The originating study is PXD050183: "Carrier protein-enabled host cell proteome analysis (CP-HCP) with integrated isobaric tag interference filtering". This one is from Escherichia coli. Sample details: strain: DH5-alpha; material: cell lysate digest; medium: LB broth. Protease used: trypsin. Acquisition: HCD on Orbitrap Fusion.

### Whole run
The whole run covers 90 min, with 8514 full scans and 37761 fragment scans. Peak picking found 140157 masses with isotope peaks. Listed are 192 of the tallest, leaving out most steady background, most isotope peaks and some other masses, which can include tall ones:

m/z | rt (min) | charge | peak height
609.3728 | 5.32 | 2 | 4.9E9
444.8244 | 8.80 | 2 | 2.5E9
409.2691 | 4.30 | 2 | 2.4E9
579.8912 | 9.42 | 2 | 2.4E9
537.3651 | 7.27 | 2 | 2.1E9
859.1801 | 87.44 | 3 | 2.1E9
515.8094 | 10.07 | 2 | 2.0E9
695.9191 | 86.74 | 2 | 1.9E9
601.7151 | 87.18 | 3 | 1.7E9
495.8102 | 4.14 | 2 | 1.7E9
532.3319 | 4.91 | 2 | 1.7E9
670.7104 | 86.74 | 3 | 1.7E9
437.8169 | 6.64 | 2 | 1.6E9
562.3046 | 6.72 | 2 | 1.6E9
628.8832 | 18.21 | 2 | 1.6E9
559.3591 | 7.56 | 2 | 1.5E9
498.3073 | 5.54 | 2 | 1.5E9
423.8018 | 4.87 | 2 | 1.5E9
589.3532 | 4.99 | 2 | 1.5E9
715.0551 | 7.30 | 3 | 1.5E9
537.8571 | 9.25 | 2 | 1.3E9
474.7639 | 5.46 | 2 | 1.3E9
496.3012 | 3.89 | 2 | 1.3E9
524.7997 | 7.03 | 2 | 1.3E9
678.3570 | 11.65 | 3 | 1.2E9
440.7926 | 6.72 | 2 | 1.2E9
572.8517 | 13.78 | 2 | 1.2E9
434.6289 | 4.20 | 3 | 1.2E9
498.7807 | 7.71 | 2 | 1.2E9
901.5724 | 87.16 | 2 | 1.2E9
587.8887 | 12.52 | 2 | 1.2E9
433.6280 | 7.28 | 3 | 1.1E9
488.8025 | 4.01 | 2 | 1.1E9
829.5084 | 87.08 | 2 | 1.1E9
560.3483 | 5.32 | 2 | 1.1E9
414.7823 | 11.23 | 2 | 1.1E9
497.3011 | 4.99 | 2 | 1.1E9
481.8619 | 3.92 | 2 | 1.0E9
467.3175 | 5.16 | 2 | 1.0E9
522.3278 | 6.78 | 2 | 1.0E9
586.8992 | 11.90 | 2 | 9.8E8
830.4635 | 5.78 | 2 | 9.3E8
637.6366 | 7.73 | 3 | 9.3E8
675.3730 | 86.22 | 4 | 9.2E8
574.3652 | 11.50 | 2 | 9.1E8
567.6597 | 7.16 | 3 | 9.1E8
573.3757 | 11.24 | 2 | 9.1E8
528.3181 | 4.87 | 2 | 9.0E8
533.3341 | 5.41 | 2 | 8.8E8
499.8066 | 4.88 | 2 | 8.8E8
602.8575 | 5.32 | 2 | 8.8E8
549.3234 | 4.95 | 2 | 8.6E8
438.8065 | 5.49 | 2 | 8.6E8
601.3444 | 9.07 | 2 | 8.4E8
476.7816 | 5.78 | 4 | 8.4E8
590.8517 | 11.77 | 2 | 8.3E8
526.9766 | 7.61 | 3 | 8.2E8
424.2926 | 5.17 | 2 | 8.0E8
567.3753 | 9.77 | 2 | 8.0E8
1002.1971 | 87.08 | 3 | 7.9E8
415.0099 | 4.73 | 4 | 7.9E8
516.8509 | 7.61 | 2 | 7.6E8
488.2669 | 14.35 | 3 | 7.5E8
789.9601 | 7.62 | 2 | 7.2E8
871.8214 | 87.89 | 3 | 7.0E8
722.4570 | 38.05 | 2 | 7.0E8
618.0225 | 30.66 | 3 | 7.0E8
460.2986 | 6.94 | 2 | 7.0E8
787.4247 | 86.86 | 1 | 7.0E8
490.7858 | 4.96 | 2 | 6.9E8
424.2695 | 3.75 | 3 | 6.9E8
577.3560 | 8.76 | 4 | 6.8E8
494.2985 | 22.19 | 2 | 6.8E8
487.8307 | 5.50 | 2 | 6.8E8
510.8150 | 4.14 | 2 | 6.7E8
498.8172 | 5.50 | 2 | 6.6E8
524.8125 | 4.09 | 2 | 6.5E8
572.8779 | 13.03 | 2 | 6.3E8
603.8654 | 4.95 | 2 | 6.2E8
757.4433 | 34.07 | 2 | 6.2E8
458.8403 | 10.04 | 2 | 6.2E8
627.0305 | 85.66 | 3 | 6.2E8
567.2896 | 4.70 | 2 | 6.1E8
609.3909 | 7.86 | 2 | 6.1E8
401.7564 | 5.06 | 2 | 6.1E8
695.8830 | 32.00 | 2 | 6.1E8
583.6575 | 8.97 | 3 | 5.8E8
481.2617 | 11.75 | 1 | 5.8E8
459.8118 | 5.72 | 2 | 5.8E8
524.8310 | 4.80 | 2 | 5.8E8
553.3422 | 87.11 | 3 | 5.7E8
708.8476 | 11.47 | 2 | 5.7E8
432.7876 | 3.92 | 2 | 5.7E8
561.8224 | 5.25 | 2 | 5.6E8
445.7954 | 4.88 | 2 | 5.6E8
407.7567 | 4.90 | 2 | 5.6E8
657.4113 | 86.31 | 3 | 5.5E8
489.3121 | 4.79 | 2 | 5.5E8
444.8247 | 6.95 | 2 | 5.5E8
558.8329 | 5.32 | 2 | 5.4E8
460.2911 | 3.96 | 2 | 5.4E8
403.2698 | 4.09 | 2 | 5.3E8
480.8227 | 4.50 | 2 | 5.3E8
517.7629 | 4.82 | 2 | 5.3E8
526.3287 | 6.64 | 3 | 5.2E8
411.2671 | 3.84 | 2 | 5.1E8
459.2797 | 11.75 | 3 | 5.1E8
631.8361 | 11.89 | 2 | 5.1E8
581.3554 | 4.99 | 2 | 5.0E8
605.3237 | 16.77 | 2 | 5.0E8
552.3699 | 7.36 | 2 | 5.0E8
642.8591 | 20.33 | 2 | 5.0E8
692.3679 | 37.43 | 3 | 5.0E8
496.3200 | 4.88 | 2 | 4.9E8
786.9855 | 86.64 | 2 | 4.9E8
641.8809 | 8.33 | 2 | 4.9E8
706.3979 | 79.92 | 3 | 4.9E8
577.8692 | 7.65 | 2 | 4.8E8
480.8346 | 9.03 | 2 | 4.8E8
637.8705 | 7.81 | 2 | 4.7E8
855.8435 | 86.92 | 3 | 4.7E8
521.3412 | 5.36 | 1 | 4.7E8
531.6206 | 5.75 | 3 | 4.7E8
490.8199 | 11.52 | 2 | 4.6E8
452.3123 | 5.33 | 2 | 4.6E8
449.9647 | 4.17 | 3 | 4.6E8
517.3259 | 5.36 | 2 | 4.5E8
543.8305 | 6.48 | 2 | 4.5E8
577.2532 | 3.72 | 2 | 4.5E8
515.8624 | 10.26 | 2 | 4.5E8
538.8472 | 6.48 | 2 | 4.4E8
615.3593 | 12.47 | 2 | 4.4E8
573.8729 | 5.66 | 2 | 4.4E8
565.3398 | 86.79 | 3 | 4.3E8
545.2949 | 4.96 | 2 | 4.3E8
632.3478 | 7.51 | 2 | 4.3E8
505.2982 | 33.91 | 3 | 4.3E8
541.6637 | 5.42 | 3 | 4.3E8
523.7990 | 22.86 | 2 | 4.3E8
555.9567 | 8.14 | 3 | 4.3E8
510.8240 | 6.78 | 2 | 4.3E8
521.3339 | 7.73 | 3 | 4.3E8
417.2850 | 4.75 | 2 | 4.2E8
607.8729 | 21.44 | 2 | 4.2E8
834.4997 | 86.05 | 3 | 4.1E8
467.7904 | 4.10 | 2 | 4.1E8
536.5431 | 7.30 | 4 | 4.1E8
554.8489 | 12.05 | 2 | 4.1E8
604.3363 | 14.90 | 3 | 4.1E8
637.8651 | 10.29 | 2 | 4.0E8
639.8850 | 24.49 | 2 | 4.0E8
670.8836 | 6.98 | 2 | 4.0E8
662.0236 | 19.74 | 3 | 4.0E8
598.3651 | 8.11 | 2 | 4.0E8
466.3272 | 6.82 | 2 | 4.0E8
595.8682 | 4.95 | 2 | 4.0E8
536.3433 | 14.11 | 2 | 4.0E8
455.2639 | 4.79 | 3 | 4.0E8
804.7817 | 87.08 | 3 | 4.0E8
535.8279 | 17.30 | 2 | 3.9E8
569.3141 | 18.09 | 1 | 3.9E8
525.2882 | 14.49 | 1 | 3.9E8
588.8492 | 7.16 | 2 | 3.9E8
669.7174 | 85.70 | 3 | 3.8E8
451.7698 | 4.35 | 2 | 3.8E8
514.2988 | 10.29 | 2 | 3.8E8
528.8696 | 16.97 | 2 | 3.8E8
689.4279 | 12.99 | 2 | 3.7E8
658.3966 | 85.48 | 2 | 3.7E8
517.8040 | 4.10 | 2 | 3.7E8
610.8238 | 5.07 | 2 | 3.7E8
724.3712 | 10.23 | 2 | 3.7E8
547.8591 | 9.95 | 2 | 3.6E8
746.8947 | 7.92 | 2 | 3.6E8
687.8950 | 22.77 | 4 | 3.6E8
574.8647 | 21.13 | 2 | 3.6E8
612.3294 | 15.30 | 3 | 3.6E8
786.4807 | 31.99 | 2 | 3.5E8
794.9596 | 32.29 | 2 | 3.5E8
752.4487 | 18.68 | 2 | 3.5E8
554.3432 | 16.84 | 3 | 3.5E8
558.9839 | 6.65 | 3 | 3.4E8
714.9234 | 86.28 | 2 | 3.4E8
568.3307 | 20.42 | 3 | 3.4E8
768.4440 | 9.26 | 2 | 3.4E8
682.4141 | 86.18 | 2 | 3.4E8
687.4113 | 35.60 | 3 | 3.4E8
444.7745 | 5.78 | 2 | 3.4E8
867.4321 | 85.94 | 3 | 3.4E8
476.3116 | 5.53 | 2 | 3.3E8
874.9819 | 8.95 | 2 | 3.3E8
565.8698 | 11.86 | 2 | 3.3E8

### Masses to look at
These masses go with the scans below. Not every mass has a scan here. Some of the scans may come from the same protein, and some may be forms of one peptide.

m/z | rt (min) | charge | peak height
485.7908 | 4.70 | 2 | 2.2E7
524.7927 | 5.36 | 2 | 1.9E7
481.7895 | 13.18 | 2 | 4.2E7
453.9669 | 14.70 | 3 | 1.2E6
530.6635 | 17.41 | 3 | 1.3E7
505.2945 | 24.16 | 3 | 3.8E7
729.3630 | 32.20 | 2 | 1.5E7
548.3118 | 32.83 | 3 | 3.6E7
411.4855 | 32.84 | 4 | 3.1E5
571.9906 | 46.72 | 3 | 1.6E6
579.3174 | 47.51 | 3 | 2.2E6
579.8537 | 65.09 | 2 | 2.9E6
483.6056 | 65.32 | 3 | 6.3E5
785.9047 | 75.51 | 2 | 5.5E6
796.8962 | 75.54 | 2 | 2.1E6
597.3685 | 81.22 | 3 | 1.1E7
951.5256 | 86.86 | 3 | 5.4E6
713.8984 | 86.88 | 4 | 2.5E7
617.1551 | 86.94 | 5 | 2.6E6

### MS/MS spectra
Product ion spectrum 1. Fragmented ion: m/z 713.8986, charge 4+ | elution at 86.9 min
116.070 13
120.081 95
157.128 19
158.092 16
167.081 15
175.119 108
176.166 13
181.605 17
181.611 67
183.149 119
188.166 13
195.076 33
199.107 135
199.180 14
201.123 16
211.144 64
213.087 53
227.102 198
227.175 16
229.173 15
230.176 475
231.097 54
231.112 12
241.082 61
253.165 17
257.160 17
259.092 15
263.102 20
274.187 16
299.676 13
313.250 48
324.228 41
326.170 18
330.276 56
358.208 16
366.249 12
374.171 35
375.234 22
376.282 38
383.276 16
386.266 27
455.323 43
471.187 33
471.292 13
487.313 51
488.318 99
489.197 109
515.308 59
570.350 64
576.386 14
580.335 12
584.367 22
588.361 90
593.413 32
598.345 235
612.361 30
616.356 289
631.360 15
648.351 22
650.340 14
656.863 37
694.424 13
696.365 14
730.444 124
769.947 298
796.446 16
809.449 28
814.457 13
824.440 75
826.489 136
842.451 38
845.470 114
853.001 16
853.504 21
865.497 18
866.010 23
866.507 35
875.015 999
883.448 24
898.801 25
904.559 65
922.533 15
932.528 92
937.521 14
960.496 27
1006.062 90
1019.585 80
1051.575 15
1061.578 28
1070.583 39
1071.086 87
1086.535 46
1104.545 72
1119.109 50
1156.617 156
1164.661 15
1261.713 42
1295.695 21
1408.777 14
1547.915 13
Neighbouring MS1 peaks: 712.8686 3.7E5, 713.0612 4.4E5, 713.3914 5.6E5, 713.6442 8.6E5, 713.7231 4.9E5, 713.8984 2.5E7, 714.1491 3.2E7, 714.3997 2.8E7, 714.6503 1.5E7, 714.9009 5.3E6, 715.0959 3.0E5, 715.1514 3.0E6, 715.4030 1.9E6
Rank 1: EEK(+229.16)PEFDPILLRPVDDLELTVR
Probability correct: 0.99
Next best: none close
Source protein: DNA-directed RNA polymerase subunit alpha (rpoA, P0A7Z6)
Peak identities: 120.081 -> imm(F), 158.092 -> y1-NH3, 175.119 -> y1, 183.149 -> internal-PI-CO, 199.107 -> internal-PE-CO, 199.180 -> internal-IL-CO, 201.123 -> internal-TV, 211.144 -> internal-PI, 213.087 -> internal-DP, 227.102 -> internal-PE, 227.175 -> internal-IL, 231.097 -> a2, 241.082 -> b2-H2O, 257.160 -> y2-NH3, 259.092 -> b2, 263.102 -> internal-FD, 274.187 -> y2, 299.676 -> b3-H2O(2+), 324.228 -> internal-PIL, 326.170 -> internal-DPI, 358.208 -> y3-NH3, 374.171 -> internal-PEF, 375.234 -> y3, 383.276 -> internal-LLR, 471.292 -> y4-NH3, 488.318 -> y4, 489.197 -> internal-PEFD, 593.413 -> internal-PILLR, 616.356 -> b3, 648.351 -> y11-NH3(2+), 656.863 -> y11(2+), 730.444 -> y6, 769.947 -> y13(2+), 824.440 -> b5-H2O, 826.489 -> y14(2+), 842.451 -> b5, 845.470 -> y7, 865.497 -> y20(3+), 866.010 -> y15-H2O(2+), 866.507 -> y15-NH3(2+), 875.015 -> y15(2+), 932.528 -> y16(2+), 960.496 -> y8, 1006.062 -> y17(2+), 1061.578 -> y18-H2O(2+), 1070.583 -> y18(2+), 1071.086 -> y18(2+)+i, 1086.535 -> b7-H2O, 1104.545 -> b7, 1119.109 -> y19(2+), 1156.617 -> y10, 1295.695 -> y11-NH3, 1408.777 -> y12-NH3

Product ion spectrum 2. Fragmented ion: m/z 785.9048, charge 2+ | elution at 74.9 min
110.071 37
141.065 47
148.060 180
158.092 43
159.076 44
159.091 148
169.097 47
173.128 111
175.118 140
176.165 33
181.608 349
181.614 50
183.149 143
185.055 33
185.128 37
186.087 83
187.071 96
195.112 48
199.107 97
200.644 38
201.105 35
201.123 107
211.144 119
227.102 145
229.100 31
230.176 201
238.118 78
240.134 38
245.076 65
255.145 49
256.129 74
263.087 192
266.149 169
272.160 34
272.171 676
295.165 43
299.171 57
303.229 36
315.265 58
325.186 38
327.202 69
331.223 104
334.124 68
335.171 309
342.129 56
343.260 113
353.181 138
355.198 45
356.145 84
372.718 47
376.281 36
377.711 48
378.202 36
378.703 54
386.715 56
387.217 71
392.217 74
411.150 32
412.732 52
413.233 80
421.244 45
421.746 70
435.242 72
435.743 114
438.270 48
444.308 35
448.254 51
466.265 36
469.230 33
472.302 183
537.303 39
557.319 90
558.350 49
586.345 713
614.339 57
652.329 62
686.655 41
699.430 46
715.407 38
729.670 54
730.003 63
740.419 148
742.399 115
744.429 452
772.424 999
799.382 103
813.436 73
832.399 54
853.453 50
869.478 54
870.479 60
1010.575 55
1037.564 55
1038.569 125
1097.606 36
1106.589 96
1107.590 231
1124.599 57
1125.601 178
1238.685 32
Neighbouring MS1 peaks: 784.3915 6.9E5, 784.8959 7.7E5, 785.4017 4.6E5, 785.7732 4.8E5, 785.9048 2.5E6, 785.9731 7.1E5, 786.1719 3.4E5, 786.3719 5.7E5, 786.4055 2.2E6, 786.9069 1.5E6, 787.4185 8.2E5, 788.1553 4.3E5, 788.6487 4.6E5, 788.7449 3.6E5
Rank 1: (+229.16)-LENWPPASIADE
Probability correct: 0.99
Next best: none close
Source protein: DNA-directed RNA polymerase subunit alpha (rpoA, P0A7Z6)
Peak identities: 148.060 -> y1, 159.091 -> imm(W), 238.118 -> internal-PAS-H2O, 245.076 -> y2-H2O, 256.129 -> internal-PAS, 263.087 -> y2, 266.149 -> internal-PPA, 272.160 -> internal-ASI, 315.265 -> a1, 334.124 -> y3, 343.260 -> b1, 353.181 -> internal-PPAS, 444.308 -> a2, 466.265 -> internal-PPASI, 472.302 -> b2, 537.303 -> internal-PPASIA, 558.350 -> a3, 586.345 -> b3, 744.429 -> a4, 772.424 -> b4, 799.382 -> y8, 869.478 -> b5, 870.479 -> b5+i, 1037.564 -> b7, 1106.589 -> b8-H2O, 1124.599 -> b8

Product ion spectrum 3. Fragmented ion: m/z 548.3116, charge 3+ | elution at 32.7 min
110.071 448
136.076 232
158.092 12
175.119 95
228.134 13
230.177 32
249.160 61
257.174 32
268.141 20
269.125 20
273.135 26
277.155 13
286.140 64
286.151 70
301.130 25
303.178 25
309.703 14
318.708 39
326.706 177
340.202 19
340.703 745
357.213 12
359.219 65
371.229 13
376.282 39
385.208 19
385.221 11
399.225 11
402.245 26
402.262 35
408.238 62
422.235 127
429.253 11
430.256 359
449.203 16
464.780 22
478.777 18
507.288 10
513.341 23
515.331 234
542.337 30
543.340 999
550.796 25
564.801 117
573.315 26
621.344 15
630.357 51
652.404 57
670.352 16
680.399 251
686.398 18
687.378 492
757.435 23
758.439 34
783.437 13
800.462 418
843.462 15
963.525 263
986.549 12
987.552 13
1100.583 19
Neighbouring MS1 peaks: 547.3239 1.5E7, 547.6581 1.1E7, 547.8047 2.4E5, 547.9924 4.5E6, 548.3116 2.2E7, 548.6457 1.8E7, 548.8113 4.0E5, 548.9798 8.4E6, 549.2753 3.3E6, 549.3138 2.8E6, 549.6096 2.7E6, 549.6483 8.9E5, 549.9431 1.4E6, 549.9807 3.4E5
Rank 1: (+229.16)-EAIHYIGDLVQR
Probability correct: 0.99
Next best: none close
Source protein: DNA-directed RNA polymerase subunit alpha (rpoA, P0A7Z6)
Peak identities: 110.071 -> imm(H), 136.076 -> imm(Y), 158.092 -> y1-NH3, 175.119 -> y1, 228.134 -> internal-VQ, 249.160 -> internal-YI-CO, 273.135 -> internal-HY-CO, 277.155 -> internal-YI, 286.140 -> internal-IGD, 286.151 -> y2-NH3, 301.130 -> internal-HY, 303.178 -> y2, 340.703 -> b4(2+), 359.219 -> b1, 385.208 -> internal-GDLV, 385.221 -> y3-NH3, 399.225 -> internal-IGDL, 402.245 -> y3, 402.262 -> a2, 422.235 -> b5(2+), 430.256 -> b2, 449.203 -> internal-YIGD, 478.777 -> b6(2+), 507.288 -> b7(2+), 515.331 -> y4, 543.340 -> b3, 550.796 -> y9(2+), 564.801 -> b8(2+), 621.344 -> b9(2+), 630.357 -> y5, 652.404 -> a4, 670.352 -> y6-NH3, 680.399 -> b4, 687.378 -> y6, 783.437 -> y7-NH3, 800.462 -> y7, 843.462 -> b5, 963.525 -> y8, 1100.583 -> y9

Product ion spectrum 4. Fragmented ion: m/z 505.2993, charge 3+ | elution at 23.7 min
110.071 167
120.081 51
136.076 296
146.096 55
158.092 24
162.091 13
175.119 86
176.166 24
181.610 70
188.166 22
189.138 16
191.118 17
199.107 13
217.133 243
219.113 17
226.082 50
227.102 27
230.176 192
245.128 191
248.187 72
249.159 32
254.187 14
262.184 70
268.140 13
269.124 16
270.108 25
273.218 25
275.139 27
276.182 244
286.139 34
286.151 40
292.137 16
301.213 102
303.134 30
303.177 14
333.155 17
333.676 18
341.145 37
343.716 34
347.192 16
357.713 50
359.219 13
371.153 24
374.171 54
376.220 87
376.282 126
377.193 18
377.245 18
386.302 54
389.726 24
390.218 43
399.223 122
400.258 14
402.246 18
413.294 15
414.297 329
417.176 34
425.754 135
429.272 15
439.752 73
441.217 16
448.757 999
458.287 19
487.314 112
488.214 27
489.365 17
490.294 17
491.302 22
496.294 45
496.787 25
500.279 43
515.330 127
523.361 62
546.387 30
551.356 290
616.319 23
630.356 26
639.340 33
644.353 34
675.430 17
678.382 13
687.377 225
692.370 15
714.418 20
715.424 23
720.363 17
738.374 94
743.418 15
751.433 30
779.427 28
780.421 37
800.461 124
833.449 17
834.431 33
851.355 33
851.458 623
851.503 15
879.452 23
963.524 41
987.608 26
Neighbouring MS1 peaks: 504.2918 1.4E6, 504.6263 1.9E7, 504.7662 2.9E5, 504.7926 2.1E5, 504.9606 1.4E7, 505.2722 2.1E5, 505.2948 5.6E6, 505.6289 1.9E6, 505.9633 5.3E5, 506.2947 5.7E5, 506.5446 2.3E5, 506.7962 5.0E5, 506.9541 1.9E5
Against scan 3, this peptide measures about 129.04 Da lighter. Recurring here: that scan's y1, y2, y3, y4, y5, y6, y7 and y8. Shifted by that mass, divided by the ion's charge: that scan's b4(2+) to 276.182 (b3(2+) here), b5 to 714.418 (b4 here), b5(2+) to 357.713 (b4(2+) here), b8(2+) to 500.279 (b7(2+) here).
Rank 1: (+229.16)-AIHYIGDLVQR
Probability correct: 0.99
Next best: none close
Source protein: DNA-directed RNA polymerase subunit alpha (rpoA, P0A7Z6)
Peak identities: 110.071 -> imm(H), 136.076 -> imm(Y), 158.092 -> y1-NH3, 175.119 -> y1, 276.182 -> b3(2+), 286.139 -> internal-IGD, 286.151 -> y2-NH3, 303.177 -> y2, 357.713 -> b4(2+), 399.223 -> internal-IGDL, 402.246 -> y3, 500.279 -> b7(2+), 515.330 -> y4, 630.356 -> y5, 687.377 -> y6, 714.418 -> b4, 800.461 -> y7, 963.524 -> y8

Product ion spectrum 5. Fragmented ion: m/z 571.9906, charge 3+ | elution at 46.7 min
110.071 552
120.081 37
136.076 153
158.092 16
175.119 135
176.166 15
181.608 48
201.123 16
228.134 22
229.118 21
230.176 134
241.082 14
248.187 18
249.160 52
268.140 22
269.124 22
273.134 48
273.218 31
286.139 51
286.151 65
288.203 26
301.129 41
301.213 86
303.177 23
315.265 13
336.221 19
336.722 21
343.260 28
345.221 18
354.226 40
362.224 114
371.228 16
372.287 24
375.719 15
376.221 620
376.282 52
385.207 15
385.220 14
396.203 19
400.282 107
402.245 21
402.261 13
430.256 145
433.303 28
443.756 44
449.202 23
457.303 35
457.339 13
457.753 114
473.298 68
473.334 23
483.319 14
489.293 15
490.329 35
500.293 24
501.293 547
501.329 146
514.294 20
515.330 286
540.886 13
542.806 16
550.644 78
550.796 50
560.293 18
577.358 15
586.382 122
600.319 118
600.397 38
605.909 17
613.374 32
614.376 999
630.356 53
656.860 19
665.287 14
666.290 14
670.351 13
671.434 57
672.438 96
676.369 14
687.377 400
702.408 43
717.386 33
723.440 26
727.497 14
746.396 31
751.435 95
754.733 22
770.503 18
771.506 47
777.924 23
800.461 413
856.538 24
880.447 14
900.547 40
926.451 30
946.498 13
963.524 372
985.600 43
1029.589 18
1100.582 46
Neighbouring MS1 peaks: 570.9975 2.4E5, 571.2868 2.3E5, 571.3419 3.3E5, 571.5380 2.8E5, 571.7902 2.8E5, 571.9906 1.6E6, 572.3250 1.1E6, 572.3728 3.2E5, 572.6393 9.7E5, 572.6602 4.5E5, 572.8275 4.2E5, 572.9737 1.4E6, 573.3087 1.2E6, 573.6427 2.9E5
Against scan 3, this peptide measures about 71.04 Da heavier. The peaks in common include that scan's y3, y4, y5, y6, y7, y8, y9 and y9(2+). Moved by the same mass, divided by the ion's charge: scan 3's b1 to 430.256 (b2 here), b2 to 501.293 (b3 here), b3 to 614.376 (b4 here), b4 to 751.435 (b5 here), b4(2+) to 376.221 (b5(2+) here).
Rank 1: (+229.16)-AEAIHYIGDLVQR
Probability correct: 0.99
Next best: none close
Source protein: DNA-directed RNA polymerase subunit alpha (rpoA, P0A7Z6)
Peak identities: 110.071 -> imm(H), 136.076 -> imm(Y), 158.092 -> y1-NH3, 175.119 -> y1, 201.123 -> internal-DL-CO, 228.134 -> internal-VQ, 229.118 -> internal-DL, 273.134 -> internal-HY-CO, 286.139 -> internal-IGD, 286.151 -> y2-NH3, 301.129 -> internal-HY, 301.213 -> b1, 303.177 -> y2, 376.221 -> b5(2+), 385.207 -> internal-GDLV, 385.220 -> y3-NH3, 402.245 -> y3, 402.261 -> a2, 430.256 -> b2, 449.202 -> internal-YIGD, 457.753 -> b6(2+), 473.298 -> a3, 501.293 -> b3, 514.294 -> b7(2+), 515.330 -> y4, 542.806 -> b8(2+), 550.796 -> y9(2+), 586.382 -> a4, 600.319 -> b9(2+), 614.376 -> b4, 630.356 -> y5, 656.860 -> b10(2+), 670.351 -> y6-NH3, 687.377 -> y6, 723.440 -> a5, 751.435 -> b5, 800.461 -> y7, 946.498 -> y8-NH3, 963.524 -> y8, 1100.582 -> y9

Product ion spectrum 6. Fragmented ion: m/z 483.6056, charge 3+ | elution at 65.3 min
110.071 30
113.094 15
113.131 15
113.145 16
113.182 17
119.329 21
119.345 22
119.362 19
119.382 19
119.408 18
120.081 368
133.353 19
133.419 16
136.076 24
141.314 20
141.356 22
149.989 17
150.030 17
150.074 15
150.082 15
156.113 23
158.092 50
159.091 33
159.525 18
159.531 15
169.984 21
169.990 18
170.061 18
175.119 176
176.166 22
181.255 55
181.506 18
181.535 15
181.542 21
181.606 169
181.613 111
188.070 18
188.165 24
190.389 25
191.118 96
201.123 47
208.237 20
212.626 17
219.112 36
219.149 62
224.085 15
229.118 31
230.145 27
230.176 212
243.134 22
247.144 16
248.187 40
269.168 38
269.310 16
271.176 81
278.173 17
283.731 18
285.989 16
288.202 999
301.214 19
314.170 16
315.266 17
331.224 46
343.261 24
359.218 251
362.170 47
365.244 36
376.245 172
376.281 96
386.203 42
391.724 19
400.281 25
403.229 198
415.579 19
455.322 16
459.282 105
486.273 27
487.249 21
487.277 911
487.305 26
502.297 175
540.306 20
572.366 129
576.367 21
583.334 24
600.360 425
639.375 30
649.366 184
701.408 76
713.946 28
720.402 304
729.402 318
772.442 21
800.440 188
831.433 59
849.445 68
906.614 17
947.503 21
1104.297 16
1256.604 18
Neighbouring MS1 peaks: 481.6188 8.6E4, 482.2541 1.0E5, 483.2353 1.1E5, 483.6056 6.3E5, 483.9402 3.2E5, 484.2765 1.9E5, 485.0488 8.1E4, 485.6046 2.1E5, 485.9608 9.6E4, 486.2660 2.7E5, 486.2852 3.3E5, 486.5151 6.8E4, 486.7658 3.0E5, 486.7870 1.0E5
Rank 1: (+229.16)-EQLEAFVDLR
Probability correct: 0.99
Next best: none close
Source protein: DNA-directed RNA polymerase subunit alpha (rpoA, P0A7Z6)
Peak identities: 120.081 -> imm(F), 158.092 -> y1-NH3, 175.119 -> y1, 191.118 -> internal-AF-CO, 201.123 -> internal-DL-CO, 219.112 -> internal-AF, 219.149 -> internal-FV-CO, 229.118 -> internal-DL, 243.134 -> internal-LE, 247.144 -> internal-FV, 271.176 -> y2-NH3, 288.202 -> y2, 314.170 -> internal-LEA, 362.170 -> internal-FVD, 386.203 -> y3-NH3, 403.229 -> y3, 502.297 -> y4, 600.360 -> b3, 649.366 -> y5, 720.402 -> y6, 729.402 -> b4, 772.442 -> a5, 800.440 -> b5, 831.433 -> y7-H2O, 849.445 -> y7, 947.503 -> b6

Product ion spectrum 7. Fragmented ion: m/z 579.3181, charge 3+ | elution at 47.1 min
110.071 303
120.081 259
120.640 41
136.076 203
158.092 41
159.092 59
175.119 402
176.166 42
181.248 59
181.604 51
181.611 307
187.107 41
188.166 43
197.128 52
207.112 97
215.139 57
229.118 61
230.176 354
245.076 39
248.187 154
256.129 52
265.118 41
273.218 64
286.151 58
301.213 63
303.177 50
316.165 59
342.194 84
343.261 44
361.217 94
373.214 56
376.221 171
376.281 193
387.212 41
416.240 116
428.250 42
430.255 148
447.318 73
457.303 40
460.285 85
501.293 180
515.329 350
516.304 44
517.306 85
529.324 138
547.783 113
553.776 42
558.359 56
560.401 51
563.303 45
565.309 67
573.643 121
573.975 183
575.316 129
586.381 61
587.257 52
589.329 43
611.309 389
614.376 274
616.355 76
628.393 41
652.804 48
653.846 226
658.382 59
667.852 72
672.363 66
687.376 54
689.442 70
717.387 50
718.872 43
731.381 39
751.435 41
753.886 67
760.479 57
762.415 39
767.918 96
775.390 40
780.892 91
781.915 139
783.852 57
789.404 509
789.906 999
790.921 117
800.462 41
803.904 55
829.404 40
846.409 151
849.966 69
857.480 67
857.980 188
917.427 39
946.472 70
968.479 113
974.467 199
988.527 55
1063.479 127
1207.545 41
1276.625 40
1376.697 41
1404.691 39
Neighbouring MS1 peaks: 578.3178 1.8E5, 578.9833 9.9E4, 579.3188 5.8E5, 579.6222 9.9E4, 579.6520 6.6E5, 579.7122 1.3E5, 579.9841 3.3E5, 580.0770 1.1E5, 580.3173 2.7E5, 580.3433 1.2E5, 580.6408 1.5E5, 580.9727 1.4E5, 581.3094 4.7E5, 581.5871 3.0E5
Rank 1: none found

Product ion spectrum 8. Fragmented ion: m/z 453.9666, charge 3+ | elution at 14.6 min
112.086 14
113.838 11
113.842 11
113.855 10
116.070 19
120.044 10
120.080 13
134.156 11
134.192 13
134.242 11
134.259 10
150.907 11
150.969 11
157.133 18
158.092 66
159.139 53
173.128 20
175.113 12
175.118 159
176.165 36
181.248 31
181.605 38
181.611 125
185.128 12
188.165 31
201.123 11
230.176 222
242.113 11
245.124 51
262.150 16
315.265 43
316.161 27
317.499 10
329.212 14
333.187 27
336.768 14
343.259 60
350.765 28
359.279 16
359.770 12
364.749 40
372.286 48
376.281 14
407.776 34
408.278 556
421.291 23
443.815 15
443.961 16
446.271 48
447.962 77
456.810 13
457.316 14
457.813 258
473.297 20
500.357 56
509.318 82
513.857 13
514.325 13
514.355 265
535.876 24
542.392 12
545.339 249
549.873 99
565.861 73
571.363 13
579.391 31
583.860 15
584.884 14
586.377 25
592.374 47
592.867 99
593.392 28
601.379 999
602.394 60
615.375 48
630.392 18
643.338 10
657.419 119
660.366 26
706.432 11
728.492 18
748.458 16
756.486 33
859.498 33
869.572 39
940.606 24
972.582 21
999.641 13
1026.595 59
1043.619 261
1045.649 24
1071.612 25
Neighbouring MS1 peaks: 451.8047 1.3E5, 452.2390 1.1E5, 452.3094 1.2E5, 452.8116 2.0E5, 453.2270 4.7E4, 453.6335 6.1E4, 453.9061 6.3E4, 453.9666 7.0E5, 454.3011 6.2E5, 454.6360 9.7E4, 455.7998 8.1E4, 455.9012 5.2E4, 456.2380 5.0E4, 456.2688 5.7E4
Rank 1: (+229.16)-IK(+229.16)DVLASR
Probability correct: 0.99
Next best: none close
Source protein: DNA-directed RNA polymerase subunit alpha (rpoA, P0A7Z6)
Peak identities: 112.086 -> imm(R-NH3), 158.092 -> y1-NH3, 175.118 -> y1, 245.124 -> y2-NH3, 262.150 -> y2, 315.265 -> a1, 316.161 -> y3-NH3, 333.187 -> y3, 343.259 -> b1, 350.765 -> b2(2+), 408.278 -> b3(2+), 446.271 -> y4, 447.962 -> precursor-H2O(3+), 457.813 -> b4(2+), 509.318 -> y7(2+), 514.355 -> b5(2+), 545.339 -> y5, 549.873 -> b6(2+), 584.884 -> b7-NH3(2+), 593.392 -> b7(2+), 643.338 -> y6-NH3, 660.366 -> y6, 999.641 -> y7-H2O

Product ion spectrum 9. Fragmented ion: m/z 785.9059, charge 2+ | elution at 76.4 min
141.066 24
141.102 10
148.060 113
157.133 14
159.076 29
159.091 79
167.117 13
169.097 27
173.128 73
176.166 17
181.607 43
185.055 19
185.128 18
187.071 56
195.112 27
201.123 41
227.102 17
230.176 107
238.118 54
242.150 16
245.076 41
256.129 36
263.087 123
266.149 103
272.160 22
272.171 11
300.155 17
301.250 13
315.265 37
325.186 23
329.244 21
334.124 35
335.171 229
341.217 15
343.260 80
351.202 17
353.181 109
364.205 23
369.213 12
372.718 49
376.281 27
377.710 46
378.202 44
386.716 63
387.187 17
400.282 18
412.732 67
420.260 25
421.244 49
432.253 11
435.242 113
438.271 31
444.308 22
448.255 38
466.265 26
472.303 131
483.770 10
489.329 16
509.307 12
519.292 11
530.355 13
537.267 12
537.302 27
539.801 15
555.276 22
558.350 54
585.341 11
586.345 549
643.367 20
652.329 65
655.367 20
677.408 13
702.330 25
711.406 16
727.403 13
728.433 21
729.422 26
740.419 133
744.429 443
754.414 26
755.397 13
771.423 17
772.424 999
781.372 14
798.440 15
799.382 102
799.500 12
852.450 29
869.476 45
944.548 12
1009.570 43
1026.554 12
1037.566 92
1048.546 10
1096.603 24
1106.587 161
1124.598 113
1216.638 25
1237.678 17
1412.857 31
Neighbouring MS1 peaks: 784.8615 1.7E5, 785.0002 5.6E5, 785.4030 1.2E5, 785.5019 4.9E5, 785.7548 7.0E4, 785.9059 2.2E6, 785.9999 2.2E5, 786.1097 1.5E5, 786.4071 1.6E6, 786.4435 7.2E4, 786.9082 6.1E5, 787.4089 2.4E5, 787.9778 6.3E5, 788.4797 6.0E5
The same precursor as scan 2, but 2 min later. The peaks in common include scan 2's b4, b5, b7, b8, y1, y2, y3 and y8.
Rank 1: (+229.16)-LENWPPASIADE
Probability correct: 0.99
Next best: none close
Source protein: DNA-directed RNA polymerase subunit alpha (rpoA, P0A7Z6)
Peak identities: 141.066 -> internal-AS-H2O, 141.102 -> internal-PA-CO, 148.060 -> y1, 157.133 -> internal-IA-CO, 159.076 -> internal-AS, 159.091 -> imm(W), 167.117 -> internal-PP-CO, 169.097 -> internal-PA, 173.128 -> internal-SI-CO, 185.128 -> internal-IA, 187.071 -> internal-AD, 195.112 -> internal-PP, 201.123 -> internal-SI, 238.118 -> internal-PAS-H2O, 245.076 -> y2-H2O, 256.129 -> internal-PAS, 263.087 -> y2, 266.149 -> internal-PPA, 272.160 -> internal-ASI, 300.155 -> internal-IAD, 315.265 -> a1, 334.124 -> y3, 343.260 -> b1, 353.181 -> internal-PPAS, 369.213 -> internal-PASI, 387.187 -> internal-SIAD, 444.308 -> a2, 466.265 -> internal-PPASI, 472.303 -> b2, 537.302 -> internal-PPASIA, 555.276 -> internal-PASIAD, 558.350 -> a3, 586.345 -> b3, 702.330 -> y7, 744.429 -> a4, 754.414 -> b4-H2O, 755.397 -> b4-NH3, 772.424 -> b4, 781.372 -> y8-H2O, 799.382 -> y8, 852.450 -> b5-NH3, 869.476 -> b5, 1009.570 -> a7, 1037.566 -> b7, 1096.603 -> a8, 1106.587 -> b8-H2O, 1124.598 -> b8, 1237.678 -> b9

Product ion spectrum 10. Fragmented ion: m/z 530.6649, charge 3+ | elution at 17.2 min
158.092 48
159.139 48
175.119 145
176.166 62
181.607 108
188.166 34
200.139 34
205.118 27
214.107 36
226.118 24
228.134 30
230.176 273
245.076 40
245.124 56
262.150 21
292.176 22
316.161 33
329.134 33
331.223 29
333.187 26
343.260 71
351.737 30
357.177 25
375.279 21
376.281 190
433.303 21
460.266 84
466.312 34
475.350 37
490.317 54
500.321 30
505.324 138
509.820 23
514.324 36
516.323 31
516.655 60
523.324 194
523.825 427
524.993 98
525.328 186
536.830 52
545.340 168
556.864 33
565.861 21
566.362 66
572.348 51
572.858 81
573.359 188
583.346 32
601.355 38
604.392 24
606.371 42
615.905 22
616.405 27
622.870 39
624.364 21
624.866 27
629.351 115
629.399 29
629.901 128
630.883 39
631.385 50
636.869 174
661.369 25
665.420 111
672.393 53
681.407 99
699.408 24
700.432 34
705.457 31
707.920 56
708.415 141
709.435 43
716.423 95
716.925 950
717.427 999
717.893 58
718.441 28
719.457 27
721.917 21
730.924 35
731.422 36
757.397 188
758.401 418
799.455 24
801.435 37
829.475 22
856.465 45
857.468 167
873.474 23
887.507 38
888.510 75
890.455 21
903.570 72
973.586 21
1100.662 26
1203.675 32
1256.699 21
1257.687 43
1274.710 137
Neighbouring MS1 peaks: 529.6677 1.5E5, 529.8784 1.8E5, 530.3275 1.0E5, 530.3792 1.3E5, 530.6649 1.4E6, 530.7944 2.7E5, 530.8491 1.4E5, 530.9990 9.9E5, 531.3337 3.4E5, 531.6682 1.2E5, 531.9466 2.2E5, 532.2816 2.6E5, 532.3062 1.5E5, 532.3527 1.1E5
Compared with scan 8, this peptide measures about 230.09 Da heavier. Shared peaks include that scan's y1, y2, y3 and y5. Moved by the same mass, divided by the ion's charge: scan 8's b3(2+) to 523.324 (b5(2+) here), b4(2+) to 572.858 (b6(2+) here), b5(2+) to 629.399 (b7(2+) here).
Rank 1: (+229.16)-TEIK(+229.16)DVLASR
Probability correct: 0.75
Next best: none of these (confidence 0.25)
Source protein: DNA-directed RNA polymerase subunit alpha (rpoA, P0A7Z6), if the peptide is right
Peak identities: 158.092 -> y1-NH3, 175.119 -> y1, 245.124 -> y2-NH3, 262.150 -> y2, 316.161 -> y3-NH3, 331.223 -> b1, 333.187 -> y3, 460.266 -> b2, 500.321 -> y7-H2O(2+), 523.324 -> b5(2+), 524.993 -> precursor-NH3(3+), 525.328 -> precursor-NH3(3+)+i, 545.340 -> y5, 556.864 -> y8-H2O(2+), 565.861 -> y8(2+), 572.858 -> b6(2+), 629.399 -> b7(2+), 708.415 -> b9(2+)

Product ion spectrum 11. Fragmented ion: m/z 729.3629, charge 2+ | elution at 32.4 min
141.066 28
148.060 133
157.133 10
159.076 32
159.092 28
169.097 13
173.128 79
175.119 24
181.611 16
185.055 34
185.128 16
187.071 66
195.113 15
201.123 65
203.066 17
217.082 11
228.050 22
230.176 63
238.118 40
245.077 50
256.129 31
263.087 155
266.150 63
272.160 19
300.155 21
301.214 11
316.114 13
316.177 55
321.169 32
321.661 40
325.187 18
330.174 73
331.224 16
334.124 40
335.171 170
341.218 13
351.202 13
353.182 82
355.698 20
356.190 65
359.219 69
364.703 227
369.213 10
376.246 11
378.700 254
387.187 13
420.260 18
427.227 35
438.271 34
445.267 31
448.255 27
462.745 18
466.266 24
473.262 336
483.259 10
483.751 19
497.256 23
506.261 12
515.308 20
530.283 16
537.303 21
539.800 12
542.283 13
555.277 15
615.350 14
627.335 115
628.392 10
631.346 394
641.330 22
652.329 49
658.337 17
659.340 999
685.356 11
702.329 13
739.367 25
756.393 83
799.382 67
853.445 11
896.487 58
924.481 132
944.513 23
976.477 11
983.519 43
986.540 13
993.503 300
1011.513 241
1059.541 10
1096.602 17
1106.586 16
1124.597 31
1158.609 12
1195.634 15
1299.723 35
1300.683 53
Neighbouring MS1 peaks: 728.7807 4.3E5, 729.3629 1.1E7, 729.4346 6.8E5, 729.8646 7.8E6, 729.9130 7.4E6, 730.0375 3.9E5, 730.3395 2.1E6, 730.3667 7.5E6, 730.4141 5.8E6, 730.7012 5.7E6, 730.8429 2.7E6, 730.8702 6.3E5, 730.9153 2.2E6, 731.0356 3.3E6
Relative to scan 2, the neutral mass is about 113.08 Da lighter. The peaks in common include scan 2's y1, y2, y3 and y8. Shifted by that mass: scan 2's b2 to 359.219 (b1 here), b3 to 473.262 (b2 here), b4 to 659.340 (b3 here), b5 to 756.393 (b4 here), b7 to 924.481 (b6 here).
Rank 1: (+229.16)-ENWPPASIADE
Probability correct: 0.99
Next best: none close
Source protein: DNA-directed RNA polymerase subunit alpha (rpoA, P0A7Z6)
Peak identities: 141.066 -> internal-AS-H2O, 148.060 -> y1, 157.133 -> internal-IA-CO, 159.076 -> internal-AS, 159.092 -> imm(W), 169.097 -> internal-PA, 173.128 -> internal-SI-CO, 185.128 -> internal-IA, 187.071 -> internal-AD, 195.113 -> internal-PP, 201.123 -> internal-SI, 238.118 -> internal-PAS-H2O, 245.077 -> y2-H2O, 256.129 -> internal-PAS, 263.087 -> y2, 266.150 -> internal-PPA, 272.160 -> internal-ASI, 300.155 -> internal-IAD, 316.114 -> y3-H2O, 331.224 -> a1, 334.124 -> y3, 353.182 -> internal-PPAS, 359.219 -> b1, 369.213 -> internal-PASI, 387.187 -> internal-SIAD, 445.267 -> a2, 466.266 -> internal-PPASI, 473.262 -> b2, 537.303 -> internal-PPASIA, 555.277 -> internal-PASIAD, 631.346 -> a3, 641.330 -> b3-H2O, 659.340 -> b3, 702.329 -> y7, 739.367 -> b4-NH3, 756.393 -> b4, 799.382 -> y8, 853.445 -> b5, 896.487 -> a6, 924.481 -> b6, 983.519 -> a7, 993.503 -> b7-H2O, 1011.513 -> b7, 1096.602 -> a8, 1106.586 -> b8-H2O, 1124.597 -> b8, 1195.634 -> b9

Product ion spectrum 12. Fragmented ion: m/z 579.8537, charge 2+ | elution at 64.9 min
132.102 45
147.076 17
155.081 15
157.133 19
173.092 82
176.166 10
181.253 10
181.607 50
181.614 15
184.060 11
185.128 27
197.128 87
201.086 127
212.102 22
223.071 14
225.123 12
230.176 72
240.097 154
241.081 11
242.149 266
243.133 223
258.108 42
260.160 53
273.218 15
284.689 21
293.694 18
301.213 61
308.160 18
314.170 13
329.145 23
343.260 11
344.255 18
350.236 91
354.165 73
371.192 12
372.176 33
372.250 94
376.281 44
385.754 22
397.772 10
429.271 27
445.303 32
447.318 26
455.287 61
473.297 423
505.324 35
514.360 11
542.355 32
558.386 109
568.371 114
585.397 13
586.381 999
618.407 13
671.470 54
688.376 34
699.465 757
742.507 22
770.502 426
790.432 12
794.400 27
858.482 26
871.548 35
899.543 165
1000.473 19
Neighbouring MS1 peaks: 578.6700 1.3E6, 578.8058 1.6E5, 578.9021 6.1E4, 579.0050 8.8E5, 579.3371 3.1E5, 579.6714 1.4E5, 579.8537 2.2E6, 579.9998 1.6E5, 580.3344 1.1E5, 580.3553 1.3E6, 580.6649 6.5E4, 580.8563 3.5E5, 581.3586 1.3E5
Rank 1: (+229.16)-AATILAEQL
Probability correct: 0.99
Next best: none close
Source protein: DNA-directed RNA polymerase subunit alpha (rpoA, P0A7Z6)
Peak identities: 132.102 -> y1, 155.081 -> internal-AT-H2O, 157.133 -> internal-LA-CO, 173.092 -> internal-AT, 185.128 -> internal-LA, 201.086 -> internal-AE, 240.097 -> internal-EQ-H2O, 242.149 -> y2-H2O, 243.133 -> y2-NH3, 258.108 -> internal-EQ, 260.160 -> y2, 273.218 -> a1, 301.213 -> b1, 314.170 -> internal-LAE, 329.145 -> internal-AEQ, 344.255 -> a2, 371.192 -> y3-H2O, 372.176 -> y3-NH3, 372.250 -> b2, 445.303 -> a3, 455.287 -> b3-H2O, 473.297 -> b3, 558.386 -> a4, 568.371 -> b4-H2O, 586.381 -> b4, 671.470 -> a5, 699.465 -> b5, 742.507 -> a6, 770.502 -> b6, 858.482 -> y8, 871.548 -> a7, 899.543 -> b7

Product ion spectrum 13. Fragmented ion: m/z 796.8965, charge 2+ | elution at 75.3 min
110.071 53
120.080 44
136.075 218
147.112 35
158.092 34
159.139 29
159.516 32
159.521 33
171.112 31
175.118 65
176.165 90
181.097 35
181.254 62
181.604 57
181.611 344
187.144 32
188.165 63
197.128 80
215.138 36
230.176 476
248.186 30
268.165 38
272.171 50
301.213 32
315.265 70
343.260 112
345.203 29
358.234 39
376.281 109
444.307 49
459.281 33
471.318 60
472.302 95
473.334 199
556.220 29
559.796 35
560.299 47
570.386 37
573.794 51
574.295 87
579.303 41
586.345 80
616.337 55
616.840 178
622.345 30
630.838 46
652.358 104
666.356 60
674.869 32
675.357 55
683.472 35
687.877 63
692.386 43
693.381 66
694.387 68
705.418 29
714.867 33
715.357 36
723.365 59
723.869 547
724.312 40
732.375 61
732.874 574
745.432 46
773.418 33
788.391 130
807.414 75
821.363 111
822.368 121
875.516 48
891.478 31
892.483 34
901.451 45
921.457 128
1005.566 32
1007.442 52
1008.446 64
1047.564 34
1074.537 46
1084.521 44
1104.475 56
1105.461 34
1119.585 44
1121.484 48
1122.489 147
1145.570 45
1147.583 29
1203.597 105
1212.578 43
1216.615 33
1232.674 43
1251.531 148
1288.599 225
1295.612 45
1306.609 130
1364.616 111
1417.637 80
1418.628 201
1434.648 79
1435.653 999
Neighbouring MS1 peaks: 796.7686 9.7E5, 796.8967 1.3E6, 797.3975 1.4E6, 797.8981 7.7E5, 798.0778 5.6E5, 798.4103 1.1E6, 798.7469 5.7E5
Rank 1: (+229.16)-LENWPPASIADE with a sodium ion in place of a proton (+21.982 Da) (unlocalised)
Probability correct: 0.30
Next best: none of these (confidence 0.70)
Source protein: DNA-directed RNA polymerase subunit alpha (rpoA, P0A7Z6), if the peptide is right
Peak identities: 315.265 -> a1, 343.260 -> b1, 444.307 -> a2, 472.302 -> b2, 556.220 -> y5, 586.345 -> b3, 724.312 -> y7, 788.391 -> precursor-NH3(2+), 821.363 -> y8, 1007.442 -> y9, 1008.446 -> y9+i, 1104.475 -> y10-NH3, 1121.484 -> y10

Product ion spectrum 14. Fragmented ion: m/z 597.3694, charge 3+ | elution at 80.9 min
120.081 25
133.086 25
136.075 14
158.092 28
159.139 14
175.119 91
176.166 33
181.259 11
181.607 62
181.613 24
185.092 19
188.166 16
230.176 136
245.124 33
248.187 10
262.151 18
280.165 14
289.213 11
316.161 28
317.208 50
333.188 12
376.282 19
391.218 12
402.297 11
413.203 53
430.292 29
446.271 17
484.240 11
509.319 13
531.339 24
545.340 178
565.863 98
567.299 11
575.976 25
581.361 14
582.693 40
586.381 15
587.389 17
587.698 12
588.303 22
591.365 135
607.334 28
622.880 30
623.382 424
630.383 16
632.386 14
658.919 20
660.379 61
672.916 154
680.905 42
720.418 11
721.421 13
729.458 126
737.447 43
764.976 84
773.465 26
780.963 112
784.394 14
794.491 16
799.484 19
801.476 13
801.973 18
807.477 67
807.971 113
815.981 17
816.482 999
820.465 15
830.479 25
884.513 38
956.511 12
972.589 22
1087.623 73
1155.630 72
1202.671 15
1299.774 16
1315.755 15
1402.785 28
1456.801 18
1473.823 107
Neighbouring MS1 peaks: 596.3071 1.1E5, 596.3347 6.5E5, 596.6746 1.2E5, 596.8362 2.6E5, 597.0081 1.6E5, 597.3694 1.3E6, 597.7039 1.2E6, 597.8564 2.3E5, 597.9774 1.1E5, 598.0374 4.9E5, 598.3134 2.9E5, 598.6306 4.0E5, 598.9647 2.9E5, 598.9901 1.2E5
Against scan 8, this peptide measures about 430.21 Da heavier. Shared peaks include that scan's y1, y2, y3, y4, y5 and y7(2+). Moved by the same mass, divided by the ion's charge: scan 8's b1 to 773.465 (b5 here), b2(2+) to 565.863 (b6(2+) here), b3(2+) to 623.382 (b7(2+) here), b4(2+) to 672.916 (b8(2+) here), b5(2+) to 729.458 (b9(2+) here).
Rank 1: (+229.16)-SLTEIK(+229.16)DVLASR
Probability correct: 0.99
Next best: none close
Source protein: DNA-directed RNA polymerase subunit alpha (rpoA, P0A7Z6)
Peak identities: 158.092 -> y1-NH3, 175.119 -> y1, 245.124 -> y2-NH3, 262.151 -> y2, 289.213 -> a1, 316.161 -> y3-NH3, 317.208 -> b1, 333.188 -> y3, 402.297 -> a2, 430.292 -> b2, 446.271 -> y4, 509.319 -> y7(2+), 531.339 -> b3, 545.340 -> y5, 565.863 -> b6(2+), 586.381 -> internal-IK(+229.16)D, 591.365 -> precursor-H2O(3+), 623.382 -> b7(2+), 630.383 -> y9(2+), 632.386 -> a4, 660.379 -> b4, 672.916 -> b8(2+), 680.905 -> y10(2+), 729.458 -> b9(2+), 737.447 -> y11(2+), 764.976 -> b10(2+), 773.465 -> b5, 799.484 -> b11-H2O(2+)

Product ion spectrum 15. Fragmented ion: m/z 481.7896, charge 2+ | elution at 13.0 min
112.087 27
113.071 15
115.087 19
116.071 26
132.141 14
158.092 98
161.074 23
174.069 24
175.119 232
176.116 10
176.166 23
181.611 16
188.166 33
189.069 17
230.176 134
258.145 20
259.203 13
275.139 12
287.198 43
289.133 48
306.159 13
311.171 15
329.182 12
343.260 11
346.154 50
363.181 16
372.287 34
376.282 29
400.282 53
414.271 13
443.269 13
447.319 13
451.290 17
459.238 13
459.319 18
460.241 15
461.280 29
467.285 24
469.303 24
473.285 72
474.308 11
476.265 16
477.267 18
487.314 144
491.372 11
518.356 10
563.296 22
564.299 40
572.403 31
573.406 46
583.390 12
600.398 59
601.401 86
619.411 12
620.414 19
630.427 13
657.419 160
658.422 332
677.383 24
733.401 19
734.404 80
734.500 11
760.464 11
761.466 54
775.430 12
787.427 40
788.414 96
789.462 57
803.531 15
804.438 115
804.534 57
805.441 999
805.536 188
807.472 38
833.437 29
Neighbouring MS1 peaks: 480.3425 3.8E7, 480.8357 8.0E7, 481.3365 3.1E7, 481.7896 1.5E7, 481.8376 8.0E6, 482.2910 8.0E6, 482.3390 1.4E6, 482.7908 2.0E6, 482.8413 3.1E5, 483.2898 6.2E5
Rank 1: (+229.16)-GLSLGMR
Probability correct: 0.98
Next best: none close
Source protein: DNA-directed RNA polymerase subunit alpha (rpoA, P0A7Z6)
Peak identities: 112.087 -> imm(R-NH3), 158.092 -> y1-NH3, 175.119 -> y1, 258.145 -> internal-SLG, 289.133 -> y2-NH3, 306.159 -> y2, 346.154 -> y3-NH3, 363.181 -> y3, 459.238 -> y4-NH3, 476.265 -> y4, 563.296 -> y5, 600.398 -> b4, 657.419 -> b5

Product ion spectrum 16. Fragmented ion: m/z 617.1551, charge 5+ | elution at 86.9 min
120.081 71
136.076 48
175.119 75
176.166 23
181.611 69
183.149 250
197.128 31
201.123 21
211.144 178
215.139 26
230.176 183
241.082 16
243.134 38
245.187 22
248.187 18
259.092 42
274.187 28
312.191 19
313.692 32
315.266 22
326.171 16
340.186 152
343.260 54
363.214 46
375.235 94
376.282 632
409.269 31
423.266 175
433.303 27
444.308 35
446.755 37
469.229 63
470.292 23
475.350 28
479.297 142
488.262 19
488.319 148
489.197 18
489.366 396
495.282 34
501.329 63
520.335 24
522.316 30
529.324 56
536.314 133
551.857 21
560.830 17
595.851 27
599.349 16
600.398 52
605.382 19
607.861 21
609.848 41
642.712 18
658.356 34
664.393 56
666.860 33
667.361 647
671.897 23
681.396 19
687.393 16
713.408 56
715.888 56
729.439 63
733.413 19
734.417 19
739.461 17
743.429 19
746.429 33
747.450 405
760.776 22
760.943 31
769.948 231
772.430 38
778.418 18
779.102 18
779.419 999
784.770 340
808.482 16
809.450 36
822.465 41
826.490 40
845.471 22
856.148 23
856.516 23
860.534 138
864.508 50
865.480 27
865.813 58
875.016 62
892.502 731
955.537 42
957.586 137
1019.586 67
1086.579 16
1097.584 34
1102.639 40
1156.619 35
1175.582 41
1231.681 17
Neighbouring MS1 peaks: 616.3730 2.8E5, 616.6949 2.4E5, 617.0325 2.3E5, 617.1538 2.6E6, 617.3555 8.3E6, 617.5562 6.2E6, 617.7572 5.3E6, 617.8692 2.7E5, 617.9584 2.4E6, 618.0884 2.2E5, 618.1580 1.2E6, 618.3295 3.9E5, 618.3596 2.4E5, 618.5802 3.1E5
Compared with scan 1, this peptide measures about 229.17 Da heavier. Recurring here: scan 1's y2, y3, y4, y7, y10, y13(2+), y14(2+) and y15(2+). Shifted by that mass: that scan's b2 to 488.262.
Rank 1: (+229.16)-EEK(+229.16)PEFDPILLRPVDDLELTVR
Probability correct: 0.99
Next best: none close
Source protein: DNA-directed RNA polymerase subunit alpha (rpoA, P0A7Z6)
Peak identities: 120.081 -> imm(F), 175.119 -> y1, 274.187 -> y2, 326.171 -> internal-DPI, 375.235 -> y3, 423.266 -> b3(2+), 488.262 -> b2, 488.319 -> y4, 489.197 -> internal-PEFD, 536.314 -> b5(2+), 599.349 -> y5-H2O, 609.848 -> b6(2+), 642.712 -> b12(3+), 658.356 -> b7-H2O(2+), 667.361 -> b7(2+), 713.408 -> y12(2+), 715.888 -> b8(2+), 746.429 -> b15(3+), 760.943 -> y13-H2O(2+), 769.948 -> y13(2+), 772.430 -> b9(2+), 784.770 -> b16(3+), 822.465 -> b17(3+), 826.490 -> y14(2+), 845.471 -> y7, 865.480 -> b18(3+), 865.813 -> b18(3+)+i, 875.016 -> y15(2+), 1156.619 -> y10

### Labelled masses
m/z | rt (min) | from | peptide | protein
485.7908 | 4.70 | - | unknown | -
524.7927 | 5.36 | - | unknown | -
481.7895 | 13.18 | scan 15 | (+229.16)-GLSLGMR | rpoA
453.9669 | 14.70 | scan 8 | (+229.16)-IK(+229.16)DVLASR | rpoA
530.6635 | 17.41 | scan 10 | (+229.16)-TEIK(+229.16)DVLASR (uncertain) | rpoA, if the peptide is right
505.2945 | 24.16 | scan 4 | (+229.16)-AIHYIGDLVQR | rpoA
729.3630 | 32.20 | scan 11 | (+229.16)-ENWPPASIADE | rpoA
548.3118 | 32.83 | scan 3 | (+229.16)-EAIHYIGDLVQR | rpoA
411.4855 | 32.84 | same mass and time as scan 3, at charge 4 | (+229.16)-EAIHYIGDLVQR | rpoA
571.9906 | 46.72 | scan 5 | (+229.16)-AEAIHYIGDLVQR | rpoA
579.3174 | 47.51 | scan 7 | unknown | -
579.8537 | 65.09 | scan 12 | (+229.16)-AATILAEQL | rpoA
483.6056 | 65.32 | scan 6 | (+229.16)-EQLEAFVDLR | rpoA
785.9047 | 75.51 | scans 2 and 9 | (+229.16)-LENWPPASIADE | rpoA
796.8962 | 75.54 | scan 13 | (+229.16)-LENWPPASIADE plus a sodium ion in place of a proton (+21.982 Da), site not determined (only a guess) | rpoA, if the peptide is right
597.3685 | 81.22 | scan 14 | (+229.16)-SLTEIK(+229.16)DVLASR | rpoA
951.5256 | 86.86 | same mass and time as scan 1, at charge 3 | EEK(+229.16)PEFDPILLRPVDDLELTVR | rpoA
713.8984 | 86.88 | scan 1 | EEK(+229.16)PEFDPILLRPVDDLELTVR | rpoA
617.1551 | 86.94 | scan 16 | (+229.16)-EEK(+229.16)PEFDPILLRPVDDLELTVR | rpoA

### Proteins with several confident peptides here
- Scans 1, 2, 3, 4, 5, 6, 8, 9, 11, 12, 14, 15 and 16: 11 peptides of DNA-directed RNA polymerase subunit alpha (rpoA, P0A7Z6). These scans cover residues 220-235, 244-265, 272-284 and 299-329 of its 329 residues. Scans 10 and 13 may belong here too.